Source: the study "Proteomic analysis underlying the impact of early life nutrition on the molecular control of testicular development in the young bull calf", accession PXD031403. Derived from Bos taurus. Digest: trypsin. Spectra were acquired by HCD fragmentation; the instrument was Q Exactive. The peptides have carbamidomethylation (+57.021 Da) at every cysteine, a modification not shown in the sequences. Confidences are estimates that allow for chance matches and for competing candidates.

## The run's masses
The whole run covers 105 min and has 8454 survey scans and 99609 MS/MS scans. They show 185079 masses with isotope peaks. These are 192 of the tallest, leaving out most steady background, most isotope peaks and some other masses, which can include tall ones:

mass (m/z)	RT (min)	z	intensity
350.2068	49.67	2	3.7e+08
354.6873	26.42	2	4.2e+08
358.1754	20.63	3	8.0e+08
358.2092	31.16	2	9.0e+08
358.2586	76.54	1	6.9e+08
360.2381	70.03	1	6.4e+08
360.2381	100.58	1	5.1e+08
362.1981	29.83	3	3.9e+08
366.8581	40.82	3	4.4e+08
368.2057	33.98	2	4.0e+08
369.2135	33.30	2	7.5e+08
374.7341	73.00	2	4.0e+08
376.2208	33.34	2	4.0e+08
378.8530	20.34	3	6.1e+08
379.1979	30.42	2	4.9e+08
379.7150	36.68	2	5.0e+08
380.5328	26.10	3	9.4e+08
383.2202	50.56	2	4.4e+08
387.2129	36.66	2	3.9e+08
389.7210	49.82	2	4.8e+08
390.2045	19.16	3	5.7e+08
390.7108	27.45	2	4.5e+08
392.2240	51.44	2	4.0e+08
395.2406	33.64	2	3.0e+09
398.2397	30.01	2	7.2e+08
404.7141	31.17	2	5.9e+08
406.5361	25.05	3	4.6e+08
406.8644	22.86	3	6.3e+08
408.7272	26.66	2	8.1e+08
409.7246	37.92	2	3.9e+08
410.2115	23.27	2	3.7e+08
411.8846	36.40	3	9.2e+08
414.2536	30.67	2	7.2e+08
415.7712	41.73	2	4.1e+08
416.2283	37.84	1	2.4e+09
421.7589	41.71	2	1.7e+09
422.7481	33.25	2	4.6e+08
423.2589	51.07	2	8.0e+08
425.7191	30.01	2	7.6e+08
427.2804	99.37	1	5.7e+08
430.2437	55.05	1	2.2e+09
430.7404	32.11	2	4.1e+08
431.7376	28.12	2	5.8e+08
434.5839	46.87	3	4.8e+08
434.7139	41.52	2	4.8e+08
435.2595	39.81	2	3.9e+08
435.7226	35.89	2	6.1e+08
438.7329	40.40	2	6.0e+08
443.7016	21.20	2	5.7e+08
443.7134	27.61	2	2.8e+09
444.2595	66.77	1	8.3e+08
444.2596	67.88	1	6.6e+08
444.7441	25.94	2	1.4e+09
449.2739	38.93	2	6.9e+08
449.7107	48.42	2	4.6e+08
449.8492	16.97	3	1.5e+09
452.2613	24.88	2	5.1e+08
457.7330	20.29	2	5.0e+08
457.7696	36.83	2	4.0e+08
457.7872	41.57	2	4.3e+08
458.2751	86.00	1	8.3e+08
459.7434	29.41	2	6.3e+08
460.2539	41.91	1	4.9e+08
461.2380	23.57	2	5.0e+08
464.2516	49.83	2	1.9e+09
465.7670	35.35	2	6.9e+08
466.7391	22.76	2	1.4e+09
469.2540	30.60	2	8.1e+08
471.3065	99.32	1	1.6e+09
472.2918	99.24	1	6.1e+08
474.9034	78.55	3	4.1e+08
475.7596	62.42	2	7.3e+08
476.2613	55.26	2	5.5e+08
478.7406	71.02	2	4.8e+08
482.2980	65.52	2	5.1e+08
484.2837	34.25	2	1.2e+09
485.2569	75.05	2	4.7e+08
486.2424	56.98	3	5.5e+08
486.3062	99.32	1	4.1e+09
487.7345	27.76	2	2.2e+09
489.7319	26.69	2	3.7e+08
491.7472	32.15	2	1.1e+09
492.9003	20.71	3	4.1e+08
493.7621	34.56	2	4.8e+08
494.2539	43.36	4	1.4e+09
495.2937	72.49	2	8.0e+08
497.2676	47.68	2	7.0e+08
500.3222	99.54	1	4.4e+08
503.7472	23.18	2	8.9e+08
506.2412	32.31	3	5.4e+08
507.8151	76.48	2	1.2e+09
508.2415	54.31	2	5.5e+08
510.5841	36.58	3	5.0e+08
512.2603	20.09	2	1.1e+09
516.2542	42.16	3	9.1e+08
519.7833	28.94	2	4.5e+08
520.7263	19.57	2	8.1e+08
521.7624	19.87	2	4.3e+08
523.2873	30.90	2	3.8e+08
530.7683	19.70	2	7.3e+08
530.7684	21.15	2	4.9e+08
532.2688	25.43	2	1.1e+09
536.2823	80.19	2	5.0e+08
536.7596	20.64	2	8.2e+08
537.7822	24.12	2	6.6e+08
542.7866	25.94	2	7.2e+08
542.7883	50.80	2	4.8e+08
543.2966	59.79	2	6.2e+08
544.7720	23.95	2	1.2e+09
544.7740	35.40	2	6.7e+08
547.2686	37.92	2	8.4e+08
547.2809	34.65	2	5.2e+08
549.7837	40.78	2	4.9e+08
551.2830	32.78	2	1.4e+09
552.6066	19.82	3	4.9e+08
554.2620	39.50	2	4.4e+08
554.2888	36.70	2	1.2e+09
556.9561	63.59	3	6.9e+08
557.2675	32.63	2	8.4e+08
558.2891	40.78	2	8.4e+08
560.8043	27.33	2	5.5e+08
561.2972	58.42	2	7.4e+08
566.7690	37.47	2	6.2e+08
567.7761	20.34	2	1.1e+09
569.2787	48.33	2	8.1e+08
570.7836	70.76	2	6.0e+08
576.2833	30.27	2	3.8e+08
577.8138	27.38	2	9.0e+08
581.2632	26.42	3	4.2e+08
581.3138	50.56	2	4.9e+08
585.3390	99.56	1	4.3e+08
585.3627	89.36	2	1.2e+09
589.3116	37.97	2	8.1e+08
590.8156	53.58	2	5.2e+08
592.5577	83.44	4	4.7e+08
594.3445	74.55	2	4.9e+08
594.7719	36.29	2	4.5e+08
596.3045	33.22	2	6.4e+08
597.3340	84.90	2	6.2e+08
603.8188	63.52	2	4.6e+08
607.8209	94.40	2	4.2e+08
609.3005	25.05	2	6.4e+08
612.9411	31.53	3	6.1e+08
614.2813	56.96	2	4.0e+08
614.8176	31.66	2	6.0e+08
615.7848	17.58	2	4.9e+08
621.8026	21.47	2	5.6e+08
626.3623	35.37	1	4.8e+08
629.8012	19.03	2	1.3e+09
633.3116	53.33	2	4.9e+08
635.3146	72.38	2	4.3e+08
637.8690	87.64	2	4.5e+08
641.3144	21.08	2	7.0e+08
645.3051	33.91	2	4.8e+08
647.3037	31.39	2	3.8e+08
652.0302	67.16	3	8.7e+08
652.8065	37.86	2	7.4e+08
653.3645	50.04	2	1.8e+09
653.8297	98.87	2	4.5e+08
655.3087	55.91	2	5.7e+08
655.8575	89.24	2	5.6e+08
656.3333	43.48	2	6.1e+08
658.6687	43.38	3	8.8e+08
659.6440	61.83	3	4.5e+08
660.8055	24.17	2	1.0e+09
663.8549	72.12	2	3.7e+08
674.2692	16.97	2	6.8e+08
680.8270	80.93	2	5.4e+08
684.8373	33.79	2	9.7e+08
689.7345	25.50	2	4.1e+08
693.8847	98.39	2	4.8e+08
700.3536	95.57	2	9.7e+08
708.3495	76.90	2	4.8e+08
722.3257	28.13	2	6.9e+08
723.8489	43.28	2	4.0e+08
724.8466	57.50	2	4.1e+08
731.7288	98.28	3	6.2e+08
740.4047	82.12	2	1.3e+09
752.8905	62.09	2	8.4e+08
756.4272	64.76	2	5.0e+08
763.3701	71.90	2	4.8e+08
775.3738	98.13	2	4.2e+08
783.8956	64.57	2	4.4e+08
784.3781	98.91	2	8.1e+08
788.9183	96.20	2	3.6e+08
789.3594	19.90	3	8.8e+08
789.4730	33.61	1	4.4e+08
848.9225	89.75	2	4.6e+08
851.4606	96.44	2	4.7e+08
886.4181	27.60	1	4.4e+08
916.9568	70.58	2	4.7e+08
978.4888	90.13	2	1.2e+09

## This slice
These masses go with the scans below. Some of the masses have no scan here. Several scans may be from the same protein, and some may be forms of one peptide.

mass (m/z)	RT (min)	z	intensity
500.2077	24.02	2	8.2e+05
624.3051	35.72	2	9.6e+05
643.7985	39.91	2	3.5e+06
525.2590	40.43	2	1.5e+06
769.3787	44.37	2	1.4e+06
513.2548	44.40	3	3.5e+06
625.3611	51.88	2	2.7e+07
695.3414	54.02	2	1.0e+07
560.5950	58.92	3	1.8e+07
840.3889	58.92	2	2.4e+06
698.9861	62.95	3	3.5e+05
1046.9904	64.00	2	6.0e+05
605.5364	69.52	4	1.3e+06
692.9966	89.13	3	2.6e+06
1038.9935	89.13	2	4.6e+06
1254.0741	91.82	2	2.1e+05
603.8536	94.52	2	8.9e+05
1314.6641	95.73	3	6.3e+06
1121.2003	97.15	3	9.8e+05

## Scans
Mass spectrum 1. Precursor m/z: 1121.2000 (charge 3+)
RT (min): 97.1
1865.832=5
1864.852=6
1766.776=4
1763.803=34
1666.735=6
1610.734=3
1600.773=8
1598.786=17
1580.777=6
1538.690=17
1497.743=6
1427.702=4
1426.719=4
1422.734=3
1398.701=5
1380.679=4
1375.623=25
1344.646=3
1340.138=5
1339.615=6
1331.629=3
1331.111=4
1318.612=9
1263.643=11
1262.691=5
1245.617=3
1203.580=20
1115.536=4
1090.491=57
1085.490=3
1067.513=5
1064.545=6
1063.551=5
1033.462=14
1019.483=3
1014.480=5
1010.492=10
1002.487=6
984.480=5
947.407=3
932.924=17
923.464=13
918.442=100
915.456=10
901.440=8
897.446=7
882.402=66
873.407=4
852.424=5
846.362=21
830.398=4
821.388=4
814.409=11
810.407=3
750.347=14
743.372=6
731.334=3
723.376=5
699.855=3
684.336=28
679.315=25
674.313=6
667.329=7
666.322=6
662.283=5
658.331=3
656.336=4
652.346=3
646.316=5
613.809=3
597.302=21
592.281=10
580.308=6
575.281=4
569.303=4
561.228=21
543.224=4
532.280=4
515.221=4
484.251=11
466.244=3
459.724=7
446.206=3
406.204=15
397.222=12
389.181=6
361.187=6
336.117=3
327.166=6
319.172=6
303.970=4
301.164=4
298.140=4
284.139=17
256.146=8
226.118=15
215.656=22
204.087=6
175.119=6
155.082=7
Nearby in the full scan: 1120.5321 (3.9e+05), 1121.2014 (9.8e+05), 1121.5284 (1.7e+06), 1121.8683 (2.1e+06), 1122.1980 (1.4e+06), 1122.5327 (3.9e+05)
Peaks accounted for: int(GP) at 155.08 | y1 at 175.12 | int(PGA) at 226.12 | int(PW-CO) at 256.15 | int(PW) at 284.14 | b3 at 298.14 | y3-H2O at 301.16 | y3 at 319.17 | int(SPAA) at 327.17 | int(YGD) at 336.12 | y4-NH3 at 389.18 | int(PWL) at 397.22 | y4 at 406.20 | int(PGAYG) at 446.21 | y9²⁺ at 459.72 | int(PVYAT) at 532.28 | int(PGAYGD) at 561.23 | y5 at 592.28 | b5 at 597.30 | int(PWLSPA) at 652.35 | a6 at 656.34 | y6-NH3 at 662.28 | b6-H2O at 666.32 | y6 at 679.32 | b6 at 684.34 | y7 at 750.35 | y8 at 821.39 | b8 at 852.42 | y18-H2O²⁺ at 873.41 | y18²⁺ at 882.40 | y9 at 918.44 | b9 at 923.46 | y19²⁺ at 932.92 | b10 at 1010.49 | y10 at 1033.46 | b11 at 1067.51 | y11 at 1090.49 | y12 at 1203.58 | b13-H2O at 1245.62 | b13 at 1263.64 | y13 at 1318.61 | y28-NH3²⁺ at 1331.11 | y28²⁺ at 1339.62 | y14 at 1375.62 | b15 at 1497.74 | y15 at 1538.69 | b16-H2O at 1580.78 | b16 at 1598.79 | y17 at 1666.74 | y18 at 1763.80 | y19 at 1864.85
Matches:
1) AEPWLSPAASGPVYATPGAYGDIGDPAASWSGSR: firm, 99%

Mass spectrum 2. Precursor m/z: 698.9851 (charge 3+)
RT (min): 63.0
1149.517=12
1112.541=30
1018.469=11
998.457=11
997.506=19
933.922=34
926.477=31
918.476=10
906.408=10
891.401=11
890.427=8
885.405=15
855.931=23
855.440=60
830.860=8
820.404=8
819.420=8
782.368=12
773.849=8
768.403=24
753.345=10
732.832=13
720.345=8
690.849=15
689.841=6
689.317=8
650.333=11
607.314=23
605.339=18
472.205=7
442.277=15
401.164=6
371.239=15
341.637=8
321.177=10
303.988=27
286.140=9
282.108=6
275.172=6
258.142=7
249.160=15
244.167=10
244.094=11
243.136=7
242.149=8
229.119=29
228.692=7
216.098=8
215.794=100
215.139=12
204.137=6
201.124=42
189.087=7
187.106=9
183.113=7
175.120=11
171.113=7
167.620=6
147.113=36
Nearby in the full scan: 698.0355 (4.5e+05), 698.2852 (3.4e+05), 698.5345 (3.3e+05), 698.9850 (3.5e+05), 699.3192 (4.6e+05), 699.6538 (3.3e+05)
Peaks accounted for: a2 at 201.12 | y2-H2O at 216.10 | b2 at 229.12 | y11²⁺ at 689.32 | y12²⁺ at 732.83 | y13-NH3²⁺ at 773.85 | y13²⁺ at 782.37 | y16²⁺ at 933.92 | y17²⁺ at 998.46 | y8 at 1018.47 | y9 at 1149.52
Matches:
1) VESTDVSDLMHQYREASQ: good, 90%

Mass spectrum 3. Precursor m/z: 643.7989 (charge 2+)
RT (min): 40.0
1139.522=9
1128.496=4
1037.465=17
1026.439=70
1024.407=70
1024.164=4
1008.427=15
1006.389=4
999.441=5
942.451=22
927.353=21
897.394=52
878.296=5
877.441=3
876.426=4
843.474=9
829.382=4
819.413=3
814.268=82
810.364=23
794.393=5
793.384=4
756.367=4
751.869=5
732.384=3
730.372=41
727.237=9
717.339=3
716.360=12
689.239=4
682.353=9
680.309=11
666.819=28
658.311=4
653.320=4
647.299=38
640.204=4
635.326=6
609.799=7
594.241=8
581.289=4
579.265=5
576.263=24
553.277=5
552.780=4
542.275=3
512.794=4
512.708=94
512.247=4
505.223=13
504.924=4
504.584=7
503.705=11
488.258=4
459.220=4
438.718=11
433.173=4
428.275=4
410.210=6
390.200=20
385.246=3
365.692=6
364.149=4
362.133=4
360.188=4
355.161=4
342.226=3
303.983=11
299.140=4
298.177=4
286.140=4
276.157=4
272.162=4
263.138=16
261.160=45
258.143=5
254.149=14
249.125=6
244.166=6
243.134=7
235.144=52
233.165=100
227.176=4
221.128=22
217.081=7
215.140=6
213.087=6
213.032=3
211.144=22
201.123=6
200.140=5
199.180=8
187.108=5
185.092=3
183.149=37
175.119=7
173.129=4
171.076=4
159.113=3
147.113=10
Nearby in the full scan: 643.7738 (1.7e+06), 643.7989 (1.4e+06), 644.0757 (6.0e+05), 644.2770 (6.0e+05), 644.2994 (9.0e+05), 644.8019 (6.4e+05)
Peaks accounted for: y1 at 147.11 | a2 at 233.17 | y2-H2O at 258.14 | b2 at 261.16 | y2 at 276.16 | b3 at 390.20 | b4-H2O at 459.22 | y4 at 505.22 | y5 at 576.26 | y6 at 647.30 | y7 at 810.36 | b8 at 897.39 | y9-H2O at 1008.43 | y9 at 1026.44 | y10 at 1139.52
Matches:
1) FLESYAADNEK: firm, 99%

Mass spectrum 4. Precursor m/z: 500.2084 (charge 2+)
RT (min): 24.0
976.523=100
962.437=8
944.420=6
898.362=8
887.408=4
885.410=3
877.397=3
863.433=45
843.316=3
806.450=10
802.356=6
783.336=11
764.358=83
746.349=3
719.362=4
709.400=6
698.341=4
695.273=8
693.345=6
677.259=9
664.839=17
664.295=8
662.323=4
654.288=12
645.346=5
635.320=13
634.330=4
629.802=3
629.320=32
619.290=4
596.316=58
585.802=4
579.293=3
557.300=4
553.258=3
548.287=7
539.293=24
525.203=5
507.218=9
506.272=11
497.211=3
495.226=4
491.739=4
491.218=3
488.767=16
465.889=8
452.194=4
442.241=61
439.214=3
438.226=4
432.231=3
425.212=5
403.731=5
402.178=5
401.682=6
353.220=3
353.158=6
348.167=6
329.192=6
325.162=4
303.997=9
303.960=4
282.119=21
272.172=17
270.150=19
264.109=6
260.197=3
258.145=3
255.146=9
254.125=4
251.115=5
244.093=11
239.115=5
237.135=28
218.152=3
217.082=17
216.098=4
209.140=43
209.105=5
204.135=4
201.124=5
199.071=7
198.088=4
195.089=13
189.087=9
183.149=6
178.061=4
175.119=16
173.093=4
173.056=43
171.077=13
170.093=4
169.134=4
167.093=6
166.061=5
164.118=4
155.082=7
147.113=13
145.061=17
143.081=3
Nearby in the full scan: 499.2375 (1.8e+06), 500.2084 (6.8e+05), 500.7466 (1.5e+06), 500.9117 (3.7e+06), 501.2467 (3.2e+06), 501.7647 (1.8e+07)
Peaks accounted for: y1 at 147.11 | a2 at 189.09 | b2-H2O at 199.07 | y2-NH3 at 201.12 | b2 at 217.08 | y2 at 218.15 | y4 at 507.22 | y5 at 654.29 | y6 at 783.34 | y7 at 898.36
Matches:
1) TDEFCQ[Deamidated]AK: good, 85%
2) none of these: speculative, 15%

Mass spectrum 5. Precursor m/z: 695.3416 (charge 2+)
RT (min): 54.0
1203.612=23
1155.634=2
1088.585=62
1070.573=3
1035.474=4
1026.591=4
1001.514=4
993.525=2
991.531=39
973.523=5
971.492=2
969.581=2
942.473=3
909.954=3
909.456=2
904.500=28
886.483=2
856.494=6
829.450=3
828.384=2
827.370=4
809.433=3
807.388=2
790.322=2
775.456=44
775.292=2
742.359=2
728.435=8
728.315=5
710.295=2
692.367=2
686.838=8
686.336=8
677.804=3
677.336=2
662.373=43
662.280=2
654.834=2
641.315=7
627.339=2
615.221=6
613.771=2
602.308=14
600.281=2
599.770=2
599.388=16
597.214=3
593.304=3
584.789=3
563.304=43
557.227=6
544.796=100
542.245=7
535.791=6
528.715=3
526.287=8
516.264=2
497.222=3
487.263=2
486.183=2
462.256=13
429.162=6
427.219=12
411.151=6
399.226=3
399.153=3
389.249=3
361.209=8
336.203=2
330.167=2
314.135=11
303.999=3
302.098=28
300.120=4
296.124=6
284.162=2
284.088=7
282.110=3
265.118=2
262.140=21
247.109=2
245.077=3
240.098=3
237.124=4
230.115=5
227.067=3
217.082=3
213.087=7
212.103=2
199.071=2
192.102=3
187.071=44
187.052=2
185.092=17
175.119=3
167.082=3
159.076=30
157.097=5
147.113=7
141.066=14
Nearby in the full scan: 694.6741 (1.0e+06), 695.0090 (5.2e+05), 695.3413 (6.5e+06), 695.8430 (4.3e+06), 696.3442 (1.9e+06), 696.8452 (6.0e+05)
Peaks accounted for: y1 at 147.11 | int(PS-CO) at 157.10 | a2 at 159.08 | int(PS-H2O) at 167.08 | int(PS) at 185.09 | b2 at 187.07 | int(SE-H2O) at 199.07 | int(DP) at 213.09 | int(SE) at 217.08 | int(ED-H2O) at 227.07 | int(ED) at 245.08 | y2 at 262.14 | int(DPS-H2O) at 282.11 | b3-H2O at 284.09 | int(PSE-H2O) at 296.12 | int(DPS) at 300.12 | b3 at 302.10 | int(PSE) at 314.14 | int(SEL) at 330.17 | y3 at 361.21 | b4 at 399.15 | int(PSEL) at 427.22 | int(EDPS) at 429.16 | y4 at 462.26 | b5 at 486.18 | y9-H2O²⁺ at 487.26 | int(PSELV) at 526.29 | y10-H2O²⁺ at 535.79 | y10²⁺ at 544.80 | y5 at 563.30 | y11-H2O²⁺ at 593.30 | b6-H2O at 597.21 | y11²⁺ at 602.31 | b6 at 615.22 | int(PSELVT) at 627.34 | y6 at 662.37 | prec-H2O²⁺ at 686.34 | prec-H2O²⁺ 13C at 686.84 | b7-H2O at 710.30 | b7 at 728.32 | y7 at 775.46 | y8-H2O at 886.48 | y8 at 904.50 | y9-H2O at 973.52 | y9 at 991.53 | y10-H2O at 1070.57 | y10 at 1088.59 | y11 at 1203.61
Matches:
1) GEDPSELVTTVDK: firm, 99%

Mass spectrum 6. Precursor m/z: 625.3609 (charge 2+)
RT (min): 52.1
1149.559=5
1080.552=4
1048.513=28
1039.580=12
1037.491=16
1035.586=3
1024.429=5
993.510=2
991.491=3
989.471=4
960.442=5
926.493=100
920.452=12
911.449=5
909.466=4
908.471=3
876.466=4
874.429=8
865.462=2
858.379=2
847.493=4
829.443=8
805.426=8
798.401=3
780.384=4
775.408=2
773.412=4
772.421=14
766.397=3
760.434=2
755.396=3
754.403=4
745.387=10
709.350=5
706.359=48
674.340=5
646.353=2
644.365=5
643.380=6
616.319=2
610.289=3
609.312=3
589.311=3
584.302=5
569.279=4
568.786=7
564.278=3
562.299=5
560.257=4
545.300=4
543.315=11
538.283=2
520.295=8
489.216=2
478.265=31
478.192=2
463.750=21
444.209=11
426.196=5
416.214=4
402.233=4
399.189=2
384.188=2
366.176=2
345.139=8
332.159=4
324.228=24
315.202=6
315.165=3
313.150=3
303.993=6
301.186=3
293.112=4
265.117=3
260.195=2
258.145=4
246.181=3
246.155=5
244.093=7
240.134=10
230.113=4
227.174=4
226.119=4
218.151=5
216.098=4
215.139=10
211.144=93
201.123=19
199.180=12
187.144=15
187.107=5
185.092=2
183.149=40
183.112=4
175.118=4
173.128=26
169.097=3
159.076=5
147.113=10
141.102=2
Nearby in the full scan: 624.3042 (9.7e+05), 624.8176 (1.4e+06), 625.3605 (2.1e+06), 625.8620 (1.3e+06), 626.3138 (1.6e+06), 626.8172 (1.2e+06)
Peaks accounted for: y1 at 147.11 | a2 at 183.15 | int(LL-CO) at 199.18 | y2-NH3 at 201.12 | b2 at 211.14 | y2 at 218.15 | int(LL) at 227.17 | int(QT) at 230.11 | b3 at 324.23 | int(PGQT) at 384.19 | y9²⁺ at 463.75 | y10²⁺ at 520.30 | y5 at 543.32 | y6 at 644.37 | y7-H2O at 754.40 | y7-NH3 at 755.40 | y7 at 772.42 | y8 at 829.44 | y9-H2O at 908.47 | y9-NH3 at 909.47 | y9 at 926.49 | y10 at 1039.58
Matches:
1) PLLPGQTPEVAK: firm, 99%

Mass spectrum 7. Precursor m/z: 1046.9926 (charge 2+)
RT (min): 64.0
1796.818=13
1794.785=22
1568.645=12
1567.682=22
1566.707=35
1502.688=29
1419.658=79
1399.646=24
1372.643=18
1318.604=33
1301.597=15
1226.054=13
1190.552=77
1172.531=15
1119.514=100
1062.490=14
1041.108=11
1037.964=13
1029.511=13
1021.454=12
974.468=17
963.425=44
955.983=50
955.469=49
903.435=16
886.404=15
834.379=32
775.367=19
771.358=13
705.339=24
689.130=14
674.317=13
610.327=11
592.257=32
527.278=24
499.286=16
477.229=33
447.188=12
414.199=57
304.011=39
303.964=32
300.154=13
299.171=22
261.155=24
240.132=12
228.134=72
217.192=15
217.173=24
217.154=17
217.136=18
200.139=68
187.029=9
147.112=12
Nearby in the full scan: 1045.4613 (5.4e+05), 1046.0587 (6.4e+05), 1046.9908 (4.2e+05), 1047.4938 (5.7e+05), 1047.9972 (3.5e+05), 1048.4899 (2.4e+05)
Peaks accounted for: y1 at 147.11 | a2 at 200.14 | b2 at 228.13 | y2 at 261.16 | b3 at 299.17 | int(IAD) at 300.15 | b4 at 414.20 | int(ADLM[Oxidation]) at 447.19 | y4 at 477.23 | a5 at 499.29 | b5 at 527.28 | y5 at 592.26 | b6 at 674.32 | y6 at 705.34 | b7 at 775.37 | y7 at 834.38 | b8-NH3 at 886.40 | y8 at 963.43 | b9 at 974.47 | y9 at 1062.49 | y10 at 1119.51 | y11-H2O at 1172.53 | y11 at 1190.55 | y12-NH3 at 1301.60 | y12 at 1318.60 | y13 at 1419.66 | y14-CH4SO at 1502.69 | y14 at 1566.71 | y16 at 1794.79
Matches:
1) NIADLM[Oxidation]TQAGVEELDSENK: firm, 99%

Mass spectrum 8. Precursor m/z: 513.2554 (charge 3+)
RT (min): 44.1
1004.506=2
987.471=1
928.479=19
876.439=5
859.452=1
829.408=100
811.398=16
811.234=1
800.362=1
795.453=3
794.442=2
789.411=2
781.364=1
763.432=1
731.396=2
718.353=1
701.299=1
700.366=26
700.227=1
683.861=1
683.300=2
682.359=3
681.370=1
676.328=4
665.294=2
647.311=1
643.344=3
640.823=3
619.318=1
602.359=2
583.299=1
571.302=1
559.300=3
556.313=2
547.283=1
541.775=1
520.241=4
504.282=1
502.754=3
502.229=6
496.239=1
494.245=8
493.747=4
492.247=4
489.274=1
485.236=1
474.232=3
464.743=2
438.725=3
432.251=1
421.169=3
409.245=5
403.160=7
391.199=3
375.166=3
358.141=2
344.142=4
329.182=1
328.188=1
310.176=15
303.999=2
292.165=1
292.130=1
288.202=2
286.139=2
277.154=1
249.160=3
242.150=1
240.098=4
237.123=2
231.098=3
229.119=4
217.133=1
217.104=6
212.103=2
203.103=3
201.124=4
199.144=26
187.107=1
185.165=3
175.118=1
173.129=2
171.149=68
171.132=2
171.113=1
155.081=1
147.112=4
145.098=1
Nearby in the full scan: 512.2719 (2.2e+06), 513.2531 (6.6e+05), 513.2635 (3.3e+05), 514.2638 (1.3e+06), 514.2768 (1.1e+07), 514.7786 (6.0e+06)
Peaks accounted for: y1 at 147.11 | b2-H2O at 240.10 | b3-H2O at 403.16 | b3 at 421.17 | y3 at 432.25 | y7²⁺ at 438.73 | y8-H2O²⁺ at 493.75 | y8-NH3²⁺ at 494.25 | y8²⁺ at 502.75 | y4 at 547.28 | y9²⁺ at 559.30 | y10²⁺ at 640.82 | y5 at 676.33 | y6 at 789.41 | y7 at 876.44 | y8-NH3 at 987.47 | y8 at 1004.51
Matches:
1) EQYLQSIEDREK: good, 90%

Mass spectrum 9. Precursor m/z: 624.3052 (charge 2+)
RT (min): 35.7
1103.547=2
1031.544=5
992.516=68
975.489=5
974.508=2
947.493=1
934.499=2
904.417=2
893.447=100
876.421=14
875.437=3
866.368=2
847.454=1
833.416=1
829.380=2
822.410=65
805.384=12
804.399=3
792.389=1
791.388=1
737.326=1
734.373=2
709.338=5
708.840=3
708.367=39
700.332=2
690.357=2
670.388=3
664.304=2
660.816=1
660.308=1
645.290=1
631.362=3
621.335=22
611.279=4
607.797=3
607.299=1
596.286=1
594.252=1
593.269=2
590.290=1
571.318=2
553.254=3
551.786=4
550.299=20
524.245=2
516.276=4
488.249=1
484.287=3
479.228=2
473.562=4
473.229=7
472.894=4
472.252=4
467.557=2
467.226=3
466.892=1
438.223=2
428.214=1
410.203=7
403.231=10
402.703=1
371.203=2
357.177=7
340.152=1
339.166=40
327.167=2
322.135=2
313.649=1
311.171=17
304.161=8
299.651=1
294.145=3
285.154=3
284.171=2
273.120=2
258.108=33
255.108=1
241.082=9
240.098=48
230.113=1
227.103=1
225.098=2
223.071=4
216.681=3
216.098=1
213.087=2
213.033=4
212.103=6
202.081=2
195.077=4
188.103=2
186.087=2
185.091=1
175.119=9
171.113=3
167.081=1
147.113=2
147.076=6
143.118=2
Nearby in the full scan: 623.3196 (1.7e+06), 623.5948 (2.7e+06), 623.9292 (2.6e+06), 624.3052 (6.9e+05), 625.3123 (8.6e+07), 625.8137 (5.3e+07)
Peaks accounted for: y1 at 175.12 | b3 at 186.09 | y4 at 472.25 | y5 at 571.32 | y6 at 670.39 | y9 at 947.49
Matches:
1) AGGDGGYVVPEAR: fair, 75%
2) none of these: speculative, 25%

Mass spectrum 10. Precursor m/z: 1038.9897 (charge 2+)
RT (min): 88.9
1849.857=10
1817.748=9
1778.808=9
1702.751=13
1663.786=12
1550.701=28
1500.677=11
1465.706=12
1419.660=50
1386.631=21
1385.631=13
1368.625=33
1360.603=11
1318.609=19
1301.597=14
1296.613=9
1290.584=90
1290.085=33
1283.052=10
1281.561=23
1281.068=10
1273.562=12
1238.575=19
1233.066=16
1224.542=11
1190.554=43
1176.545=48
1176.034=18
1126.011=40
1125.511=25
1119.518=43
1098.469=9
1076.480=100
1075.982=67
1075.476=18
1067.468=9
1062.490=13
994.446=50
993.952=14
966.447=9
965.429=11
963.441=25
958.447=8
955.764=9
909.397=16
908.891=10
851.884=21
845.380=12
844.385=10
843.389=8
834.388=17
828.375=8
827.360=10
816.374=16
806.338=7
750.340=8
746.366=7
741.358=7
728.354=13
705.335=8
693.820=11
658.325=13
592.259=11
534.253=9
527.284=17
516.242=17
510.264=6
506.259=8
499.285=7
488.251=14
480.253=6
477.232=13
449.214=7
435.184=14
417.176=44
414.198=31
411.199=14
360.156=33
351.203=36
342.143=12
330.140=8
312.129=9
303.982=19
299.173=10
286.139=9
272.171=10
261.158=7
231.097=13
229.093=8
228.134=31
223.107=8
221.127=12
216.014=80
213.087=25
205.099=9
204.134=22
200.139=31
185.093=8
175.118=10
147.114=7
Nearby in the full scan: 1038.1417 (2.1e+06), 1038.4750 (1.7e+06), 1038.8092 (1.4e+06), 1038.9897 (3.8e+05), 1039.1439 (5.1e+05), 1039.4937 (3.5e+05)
Compared with scan 7, this peptide measures about 16.01 Da lighter. The peaks in common include that scan's y6, y7, y8, y9, y10, y11, y12 and y13. Moved by the same mass: that scan's b6 to 658.33, y14 to 1550.70, y16 to 1778.81.
Peaks accounted for: y1 at 147.11 | a2 at 200.14 | b2 at 228.13 | y2 at 261.16 | int(GVE) at 286.14 | b3 at 299.17 | int(DLM) at 360.16 | b4 at 414.20 | y4 at 477.23 | a5 at 499.29 | b5-NH3 at 510.26 | b5 at 527.28 | y5 at 592.26 | b6 at 658.33 | y6 at 705.34 | b7-H2O at 741.36 | y7-H2O at 816.37 | y7 at 834.39 | y8 at 963.44 | y9 at 1062.49 | y10 at 1119.52 | y11 at 1190.55 | y12-NH3 at 1301.60 | y12 at 1318.61 | y13 at 1419.66 | y14 at 1550.70 | y15 at 1663.79 | y16 at 1778.81 | y17 at 1849.86
Matches:
1) NIADLMTQAGVEELDSENK: firm, 99%

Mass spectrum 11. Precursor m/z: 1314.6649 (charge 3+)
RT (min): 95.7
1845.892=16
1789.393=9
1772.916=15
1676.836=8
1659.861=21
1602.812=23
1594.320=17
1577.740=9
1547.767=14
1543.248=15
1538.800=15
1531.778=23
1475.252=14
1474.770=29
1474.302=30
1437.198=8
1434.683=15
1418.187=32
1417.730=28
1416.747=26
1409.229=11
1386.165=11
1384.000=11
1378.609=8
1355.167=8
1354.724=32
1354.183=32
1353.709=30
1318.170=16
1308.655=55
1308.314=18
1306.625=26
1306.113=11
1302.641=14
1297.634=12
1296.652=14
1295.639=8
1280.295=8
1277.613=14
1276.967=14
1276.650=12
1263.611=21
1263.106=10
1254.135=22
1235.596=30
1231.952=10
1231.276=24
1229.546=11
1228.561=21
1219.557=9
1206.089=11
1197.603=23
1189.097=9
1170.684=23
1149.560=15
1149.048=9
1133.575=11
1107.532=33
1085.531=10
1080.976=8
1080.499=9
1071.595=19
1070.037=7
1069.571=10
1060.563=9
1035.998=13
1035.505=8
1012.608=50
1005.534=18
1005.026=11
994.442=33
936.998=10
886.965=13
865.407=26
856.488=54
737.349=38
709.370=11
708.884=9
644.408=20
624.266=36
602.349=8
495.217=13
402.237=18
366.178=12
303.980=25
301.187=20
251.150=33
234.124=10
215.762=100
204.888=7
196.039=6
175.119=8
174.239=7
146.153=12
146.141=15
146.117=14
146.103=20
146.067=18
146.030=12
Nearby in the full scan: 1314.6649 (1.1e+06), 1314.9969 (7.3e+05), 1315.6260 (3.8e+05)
Peaks accounted for: no assignments
Matches: no reliable match

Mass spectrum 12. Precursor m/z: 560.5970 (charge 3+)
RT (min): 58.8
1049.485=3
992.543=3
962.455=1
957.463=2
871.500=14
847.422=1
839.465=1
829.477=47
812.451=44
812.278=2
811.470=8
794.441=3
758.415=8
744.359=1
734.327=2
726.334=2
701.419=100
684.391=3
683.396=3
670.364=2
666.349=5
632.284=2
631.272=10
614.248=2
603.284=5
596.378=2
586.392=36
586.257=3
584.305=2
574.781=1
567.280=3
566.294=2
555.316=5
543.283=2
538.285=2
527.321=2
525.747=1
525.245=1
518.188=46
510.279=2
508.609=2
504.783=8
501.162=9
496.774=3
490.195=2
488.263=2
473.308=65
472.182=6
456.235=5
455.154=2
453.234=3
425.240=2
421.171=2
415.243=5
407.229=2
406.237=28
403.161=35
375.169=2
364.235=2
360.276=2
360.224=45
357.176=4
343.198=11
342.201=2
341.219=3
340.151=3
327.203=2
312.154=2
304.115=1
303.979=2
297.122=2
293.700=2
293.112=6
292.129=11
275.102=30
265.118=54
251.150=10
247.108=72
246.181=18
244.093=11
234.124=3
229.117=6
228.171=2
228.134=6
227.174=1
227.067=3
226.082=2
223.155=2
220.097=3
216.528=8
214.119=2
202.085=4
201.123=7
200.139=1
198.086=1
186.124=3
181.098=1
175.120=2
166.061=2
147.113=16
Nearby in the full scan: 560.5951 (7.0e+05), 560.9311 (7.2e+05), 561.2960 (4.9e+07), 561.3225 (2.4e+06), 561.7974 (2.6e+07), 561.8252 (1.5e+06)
Against scan 2, this peptide measures about 415.16 Da lighter. Recurring here: scan 2's b2. Moved by the same mass, divided by the ion's charge: that scan's y12²⁺ to 525.25 (y8²⁺ here), y13²⁺ to 574.78 (y9²⁺ here), y16²⁺ to 726.33 (y12²⁺ here).
Peaks accounted for: y1 at 175.12 | a2 at 201.12 | b2 at 229.12 | y8²⁺ at 525.25 | y8²⁺ 13C at 525.75 | y9²⁺ at 574.78 | y10²⁺ at 632.28 | y12²⁺ at 726.33 | y5 at 734.33 | y6 at 847.42 | y7 at 962.46 | y8 at 1049.49
Matches:
1) VESTDVSDLMHQYR: good, 90%
Probable second peptide in the scan: EYQDLLNVK [z=2] - y1 at 147.11 | y2 at 246.18 | b2 at 293.11 | y3 at 360.22 | b3 at 421.17 | y4 at 473.31 | y5 at 586.39 | y6 at 701.42 | y7 at 829.48 | y8 at 992.54

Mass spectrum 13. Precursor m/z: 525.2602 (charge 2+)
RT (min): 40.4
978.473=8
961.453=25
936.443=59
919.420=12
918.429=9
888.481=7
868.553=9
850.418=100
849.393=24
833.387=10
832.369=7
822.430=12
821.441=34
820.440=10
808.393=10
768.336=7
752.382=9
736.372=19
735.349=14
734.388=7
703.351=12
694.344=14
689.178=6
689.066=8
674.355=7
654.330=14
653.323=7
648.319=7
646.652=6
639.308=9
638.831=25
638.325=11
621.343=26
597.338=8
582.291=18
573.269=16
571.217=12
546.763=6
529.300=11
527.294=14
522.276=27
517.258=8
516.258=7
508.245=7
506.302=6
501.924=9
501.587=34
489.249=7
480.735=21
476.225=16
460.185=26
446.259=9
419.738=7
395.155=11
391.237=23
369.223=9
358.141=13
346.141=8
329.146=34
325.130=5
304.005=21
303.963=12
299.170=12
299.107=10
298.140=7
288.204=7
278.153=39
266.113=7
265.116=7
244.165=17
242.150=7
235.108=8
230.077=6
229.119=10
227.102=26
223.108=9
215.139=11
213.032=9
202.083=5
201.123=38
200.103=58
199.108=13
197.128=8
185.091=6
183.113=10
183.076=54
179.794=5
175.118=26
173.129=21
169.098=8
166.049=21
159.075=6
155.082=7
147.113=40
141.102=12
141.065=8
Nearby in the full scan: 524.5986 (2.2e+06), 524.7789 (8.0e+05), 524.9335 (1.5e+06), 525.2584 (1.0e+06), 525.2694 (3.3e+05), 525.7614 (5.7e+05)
Peaks accounted for: y1 at 147.11 | b2-NH3 at 183.08 | b2 at 200.10 | y2 at 278.15 | int(NDV) at 329.15 | int(DVM) at 346.14 | y3 at 391.24 | int(NDVM) at 460.19 | y8-H2O²⁺ at 480.74 | prec-H2O²⁺ at 516.26 | y4 at 522.28 | y5 at 621.34 | y6 at 736.37 | y7-NH3 at 833.39 | y7 at 850.42 | y8-NH3 at 961.45 | y8 at 978.47
Matches:
1) AQNDVMIMK: firm, 99%

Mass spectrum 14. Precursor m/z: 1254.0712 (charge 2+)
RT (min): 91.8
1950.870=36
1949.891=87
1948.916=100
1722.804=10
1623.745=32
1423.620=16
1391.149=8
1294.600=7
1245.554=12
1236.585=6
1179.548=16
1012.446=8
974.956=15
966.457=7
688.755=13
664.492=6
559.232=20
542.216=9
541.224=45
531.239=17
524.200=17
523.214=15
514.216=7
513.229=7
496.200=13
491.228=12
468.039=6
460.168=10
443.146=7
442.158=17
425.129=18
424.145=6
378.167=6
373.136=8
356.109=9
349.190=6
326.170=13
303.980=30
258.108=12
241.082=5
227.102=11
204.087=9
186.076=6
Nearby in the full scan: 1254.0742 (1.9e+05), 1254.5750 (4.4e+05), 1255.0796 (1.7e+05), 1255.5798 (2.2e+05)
Peaks accounted for: int(PE) at 227.10 | b2-NH3 at 241.08 | b2 at 258.11 | int(VPE) at 326.17 | y3 at 349.19 | b3-NH3 at 356.11 | b3 at 373.14 | b4-H2O at 442.16 | b4-NH3 at 443.15 | b4 at 460.17 | a5 at 531.24 | b5-H2O at 541.22 | b5-NH3 at 542.22 | b5 at 559.23 | y18-NH3²⁺ at 966.46 | y18²⁺ at 974.96 | y11 at 1179.55 | prec-NH3²⁺ at 1245.55 | y12 at 1294.60 | y13 at 1423.62 | y15 at 1623.75 | y16 at 1722.80 | y18 at 1948.92
Matches:
1) QEDSVPEVTVEDSGESLEDLMAK: good, 90%

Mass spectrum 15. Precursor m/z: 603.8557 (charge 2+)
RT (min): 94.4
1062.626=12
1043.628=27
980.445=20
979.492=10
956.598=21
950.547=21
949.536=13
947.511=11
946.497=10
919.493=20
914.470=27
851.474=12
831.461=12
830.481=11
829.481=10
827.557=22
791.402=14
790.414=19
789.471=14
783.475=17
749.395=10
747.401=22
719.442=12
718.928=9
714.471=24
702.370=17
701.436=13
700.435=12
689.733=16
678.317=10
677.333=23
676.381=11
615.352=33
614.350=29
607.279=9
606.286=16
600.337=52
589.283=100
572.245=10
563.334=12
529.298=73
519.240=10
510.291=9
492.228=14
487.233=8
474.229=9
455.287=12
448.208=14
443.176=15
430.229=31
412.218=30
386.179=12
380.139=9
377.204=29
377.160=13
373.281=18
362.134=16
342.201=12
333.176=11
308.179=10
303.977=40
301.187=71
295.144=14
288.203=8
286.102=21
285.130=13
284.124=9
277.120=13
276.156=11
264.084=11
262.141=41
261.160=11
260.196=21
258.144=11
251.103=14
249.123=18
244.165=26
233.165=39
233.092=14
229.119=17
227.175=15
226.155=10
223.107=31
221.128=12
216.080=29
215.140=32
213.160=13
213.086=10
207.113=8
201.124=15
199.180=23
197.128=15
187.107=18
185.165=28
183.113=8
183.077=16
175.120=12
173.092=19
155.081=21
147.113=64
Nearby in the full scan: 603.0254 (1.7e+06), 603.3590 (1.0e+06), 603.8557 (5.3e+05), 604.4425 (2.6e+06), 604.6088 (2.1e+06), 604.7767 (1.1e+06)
Peaks accounted for: y1 at 147.11 | a2 at 223.11 | b2-H2O at 233.09 | b2 at 251.10 | y2 at 260.20 | b3-H2O at 362.13 | y3 at 373.28 | b3 at 380.14 | y6 at 714.47 | y7 at 827.56 | b8 at 947.51 | y8 at 956.60 | y9 at 1043.63
Matches:
1) YSEIDIILLK: good, 90%

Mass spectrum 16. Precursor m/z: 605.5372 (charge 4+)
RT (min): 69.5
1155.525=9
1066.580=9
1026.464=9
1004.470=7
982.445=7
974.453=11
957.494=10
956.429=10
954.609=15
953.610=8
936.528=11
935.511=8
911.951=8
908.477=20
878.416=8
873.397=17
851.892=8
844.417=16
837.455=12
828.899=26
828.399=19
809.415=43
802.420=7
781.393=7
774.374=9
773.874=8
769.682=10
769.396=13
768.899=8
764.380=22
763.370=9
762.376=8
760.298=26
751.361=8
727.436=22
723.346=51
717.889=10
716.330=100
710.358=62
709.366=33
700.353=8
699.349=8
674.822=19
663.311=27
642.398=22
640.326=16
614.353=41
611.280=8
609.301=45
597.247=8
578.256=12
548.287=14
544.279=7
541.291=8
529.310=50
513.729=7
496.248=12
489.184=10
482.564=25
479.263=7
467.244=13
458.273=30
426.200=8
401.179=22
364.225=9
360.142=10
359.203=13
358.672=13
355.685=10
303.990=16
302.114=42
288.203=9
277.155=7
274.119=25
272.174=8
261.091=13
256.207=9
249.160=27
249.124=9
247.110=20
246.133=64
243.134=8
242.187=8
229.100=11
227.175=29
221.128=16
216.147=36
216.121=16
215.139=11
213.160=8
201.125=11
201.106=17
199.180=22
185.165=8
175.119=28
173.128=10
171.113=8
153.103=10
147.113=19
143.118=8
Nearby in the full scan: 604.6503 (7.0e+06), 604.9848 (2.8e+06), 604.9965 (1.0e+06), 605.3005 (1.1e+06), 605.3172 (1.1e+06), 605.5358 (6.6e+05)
Peaks accounted for: y1 at 175.12 | b2 at 274.12 | y7²⁺ at 358.67 | int(PMM) at 360.14 | y9²⁺ at 479.26 | y13³⁺ at 482.56 | int(PMME) at 489.18 | b5 at 597.25 | y11²⁺ at 609.30 | y12²⁺ at 674.82 | y7 at 716.33 | y13²⁺ at 723.35 | b6 at 760.30 | y14²⁺ at 773.87 | y14²⁺ 13C at 774.37 | y8 at 844.42 | b7 at 873.40 | y16²⁺ at 911.95 | b8-H2O at 956.43 | y9 at 957.49 | b8 at 974.45
Matches:
1) ICAN[Deamidated]HYITPMMELKPNAGSDR: good, 95%

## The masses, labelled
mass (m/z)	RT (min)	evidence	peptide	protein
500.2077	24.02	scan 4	TDEFCQ[Deamidated]AK	LEMD2
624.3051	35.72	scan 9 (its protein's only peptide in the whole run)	AGGDGGYVVPEAR (uncertain)	TSPYL1, if the peptide is right (rests on one peptide)
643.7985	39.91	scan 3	FLESYAADNEK	UPF3B
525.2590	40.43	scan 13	AQNDVMIMK	BCAP29
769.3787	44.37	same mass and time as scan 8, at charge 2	EQYLQSIEDREK	SDHB
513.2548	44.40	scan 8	EQYLQSIEDREK	SDHB
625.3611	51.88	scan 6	PLLPGQTPEVAK	NDRG2
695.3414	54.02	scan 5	GEDPSELVTTVDK	LEMD2
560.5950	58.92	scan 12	VESTDVSDLMHQYR	PSMB8
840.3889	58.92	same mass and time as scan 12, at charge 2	VESTDVSDLMHQYR	PSMB8
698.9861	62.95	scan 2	VESTDVSDLMHQYREASQ	PSMB8
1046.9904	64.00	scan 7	NIADLM[Oxidation]TQAGVEELDSENK	HSBP1
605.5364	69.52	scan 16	ICAN[Deamidated]HYITPMMELKPNAGSDR	RANBP1
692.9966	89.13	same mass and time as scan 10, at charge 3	NIADLMTQAGVEELDSENK	HSBP1
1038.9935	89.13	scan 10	NIADLMTQAGVEELDSENK	HSBP1
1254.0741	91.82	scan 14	QEDSVPEVTVEDSGESLEDLMAK	UBA5
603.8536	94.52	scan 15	YSEIDIILLK	a variant or close relative of TNPO1
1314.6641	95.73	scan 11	unknown	-
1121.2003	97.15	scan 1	AEPWLSPAASGPVYATPGAYGDIGDPAASWSGSR	LEMD2

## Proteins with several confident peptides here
- Scans 1, 4 and 5: 3 peptides of LEM domain-containing protein 2 (LEMD2, E1B828). These scans cover residues 80-113, 249-256 and 332-344 of its 495 residues.
- Scans 2 and 12: 2 peptides of Proteasome subunit beta type-8 (PSMB8, Q3T112). These scans cover residues 259-276 of its 276 residues.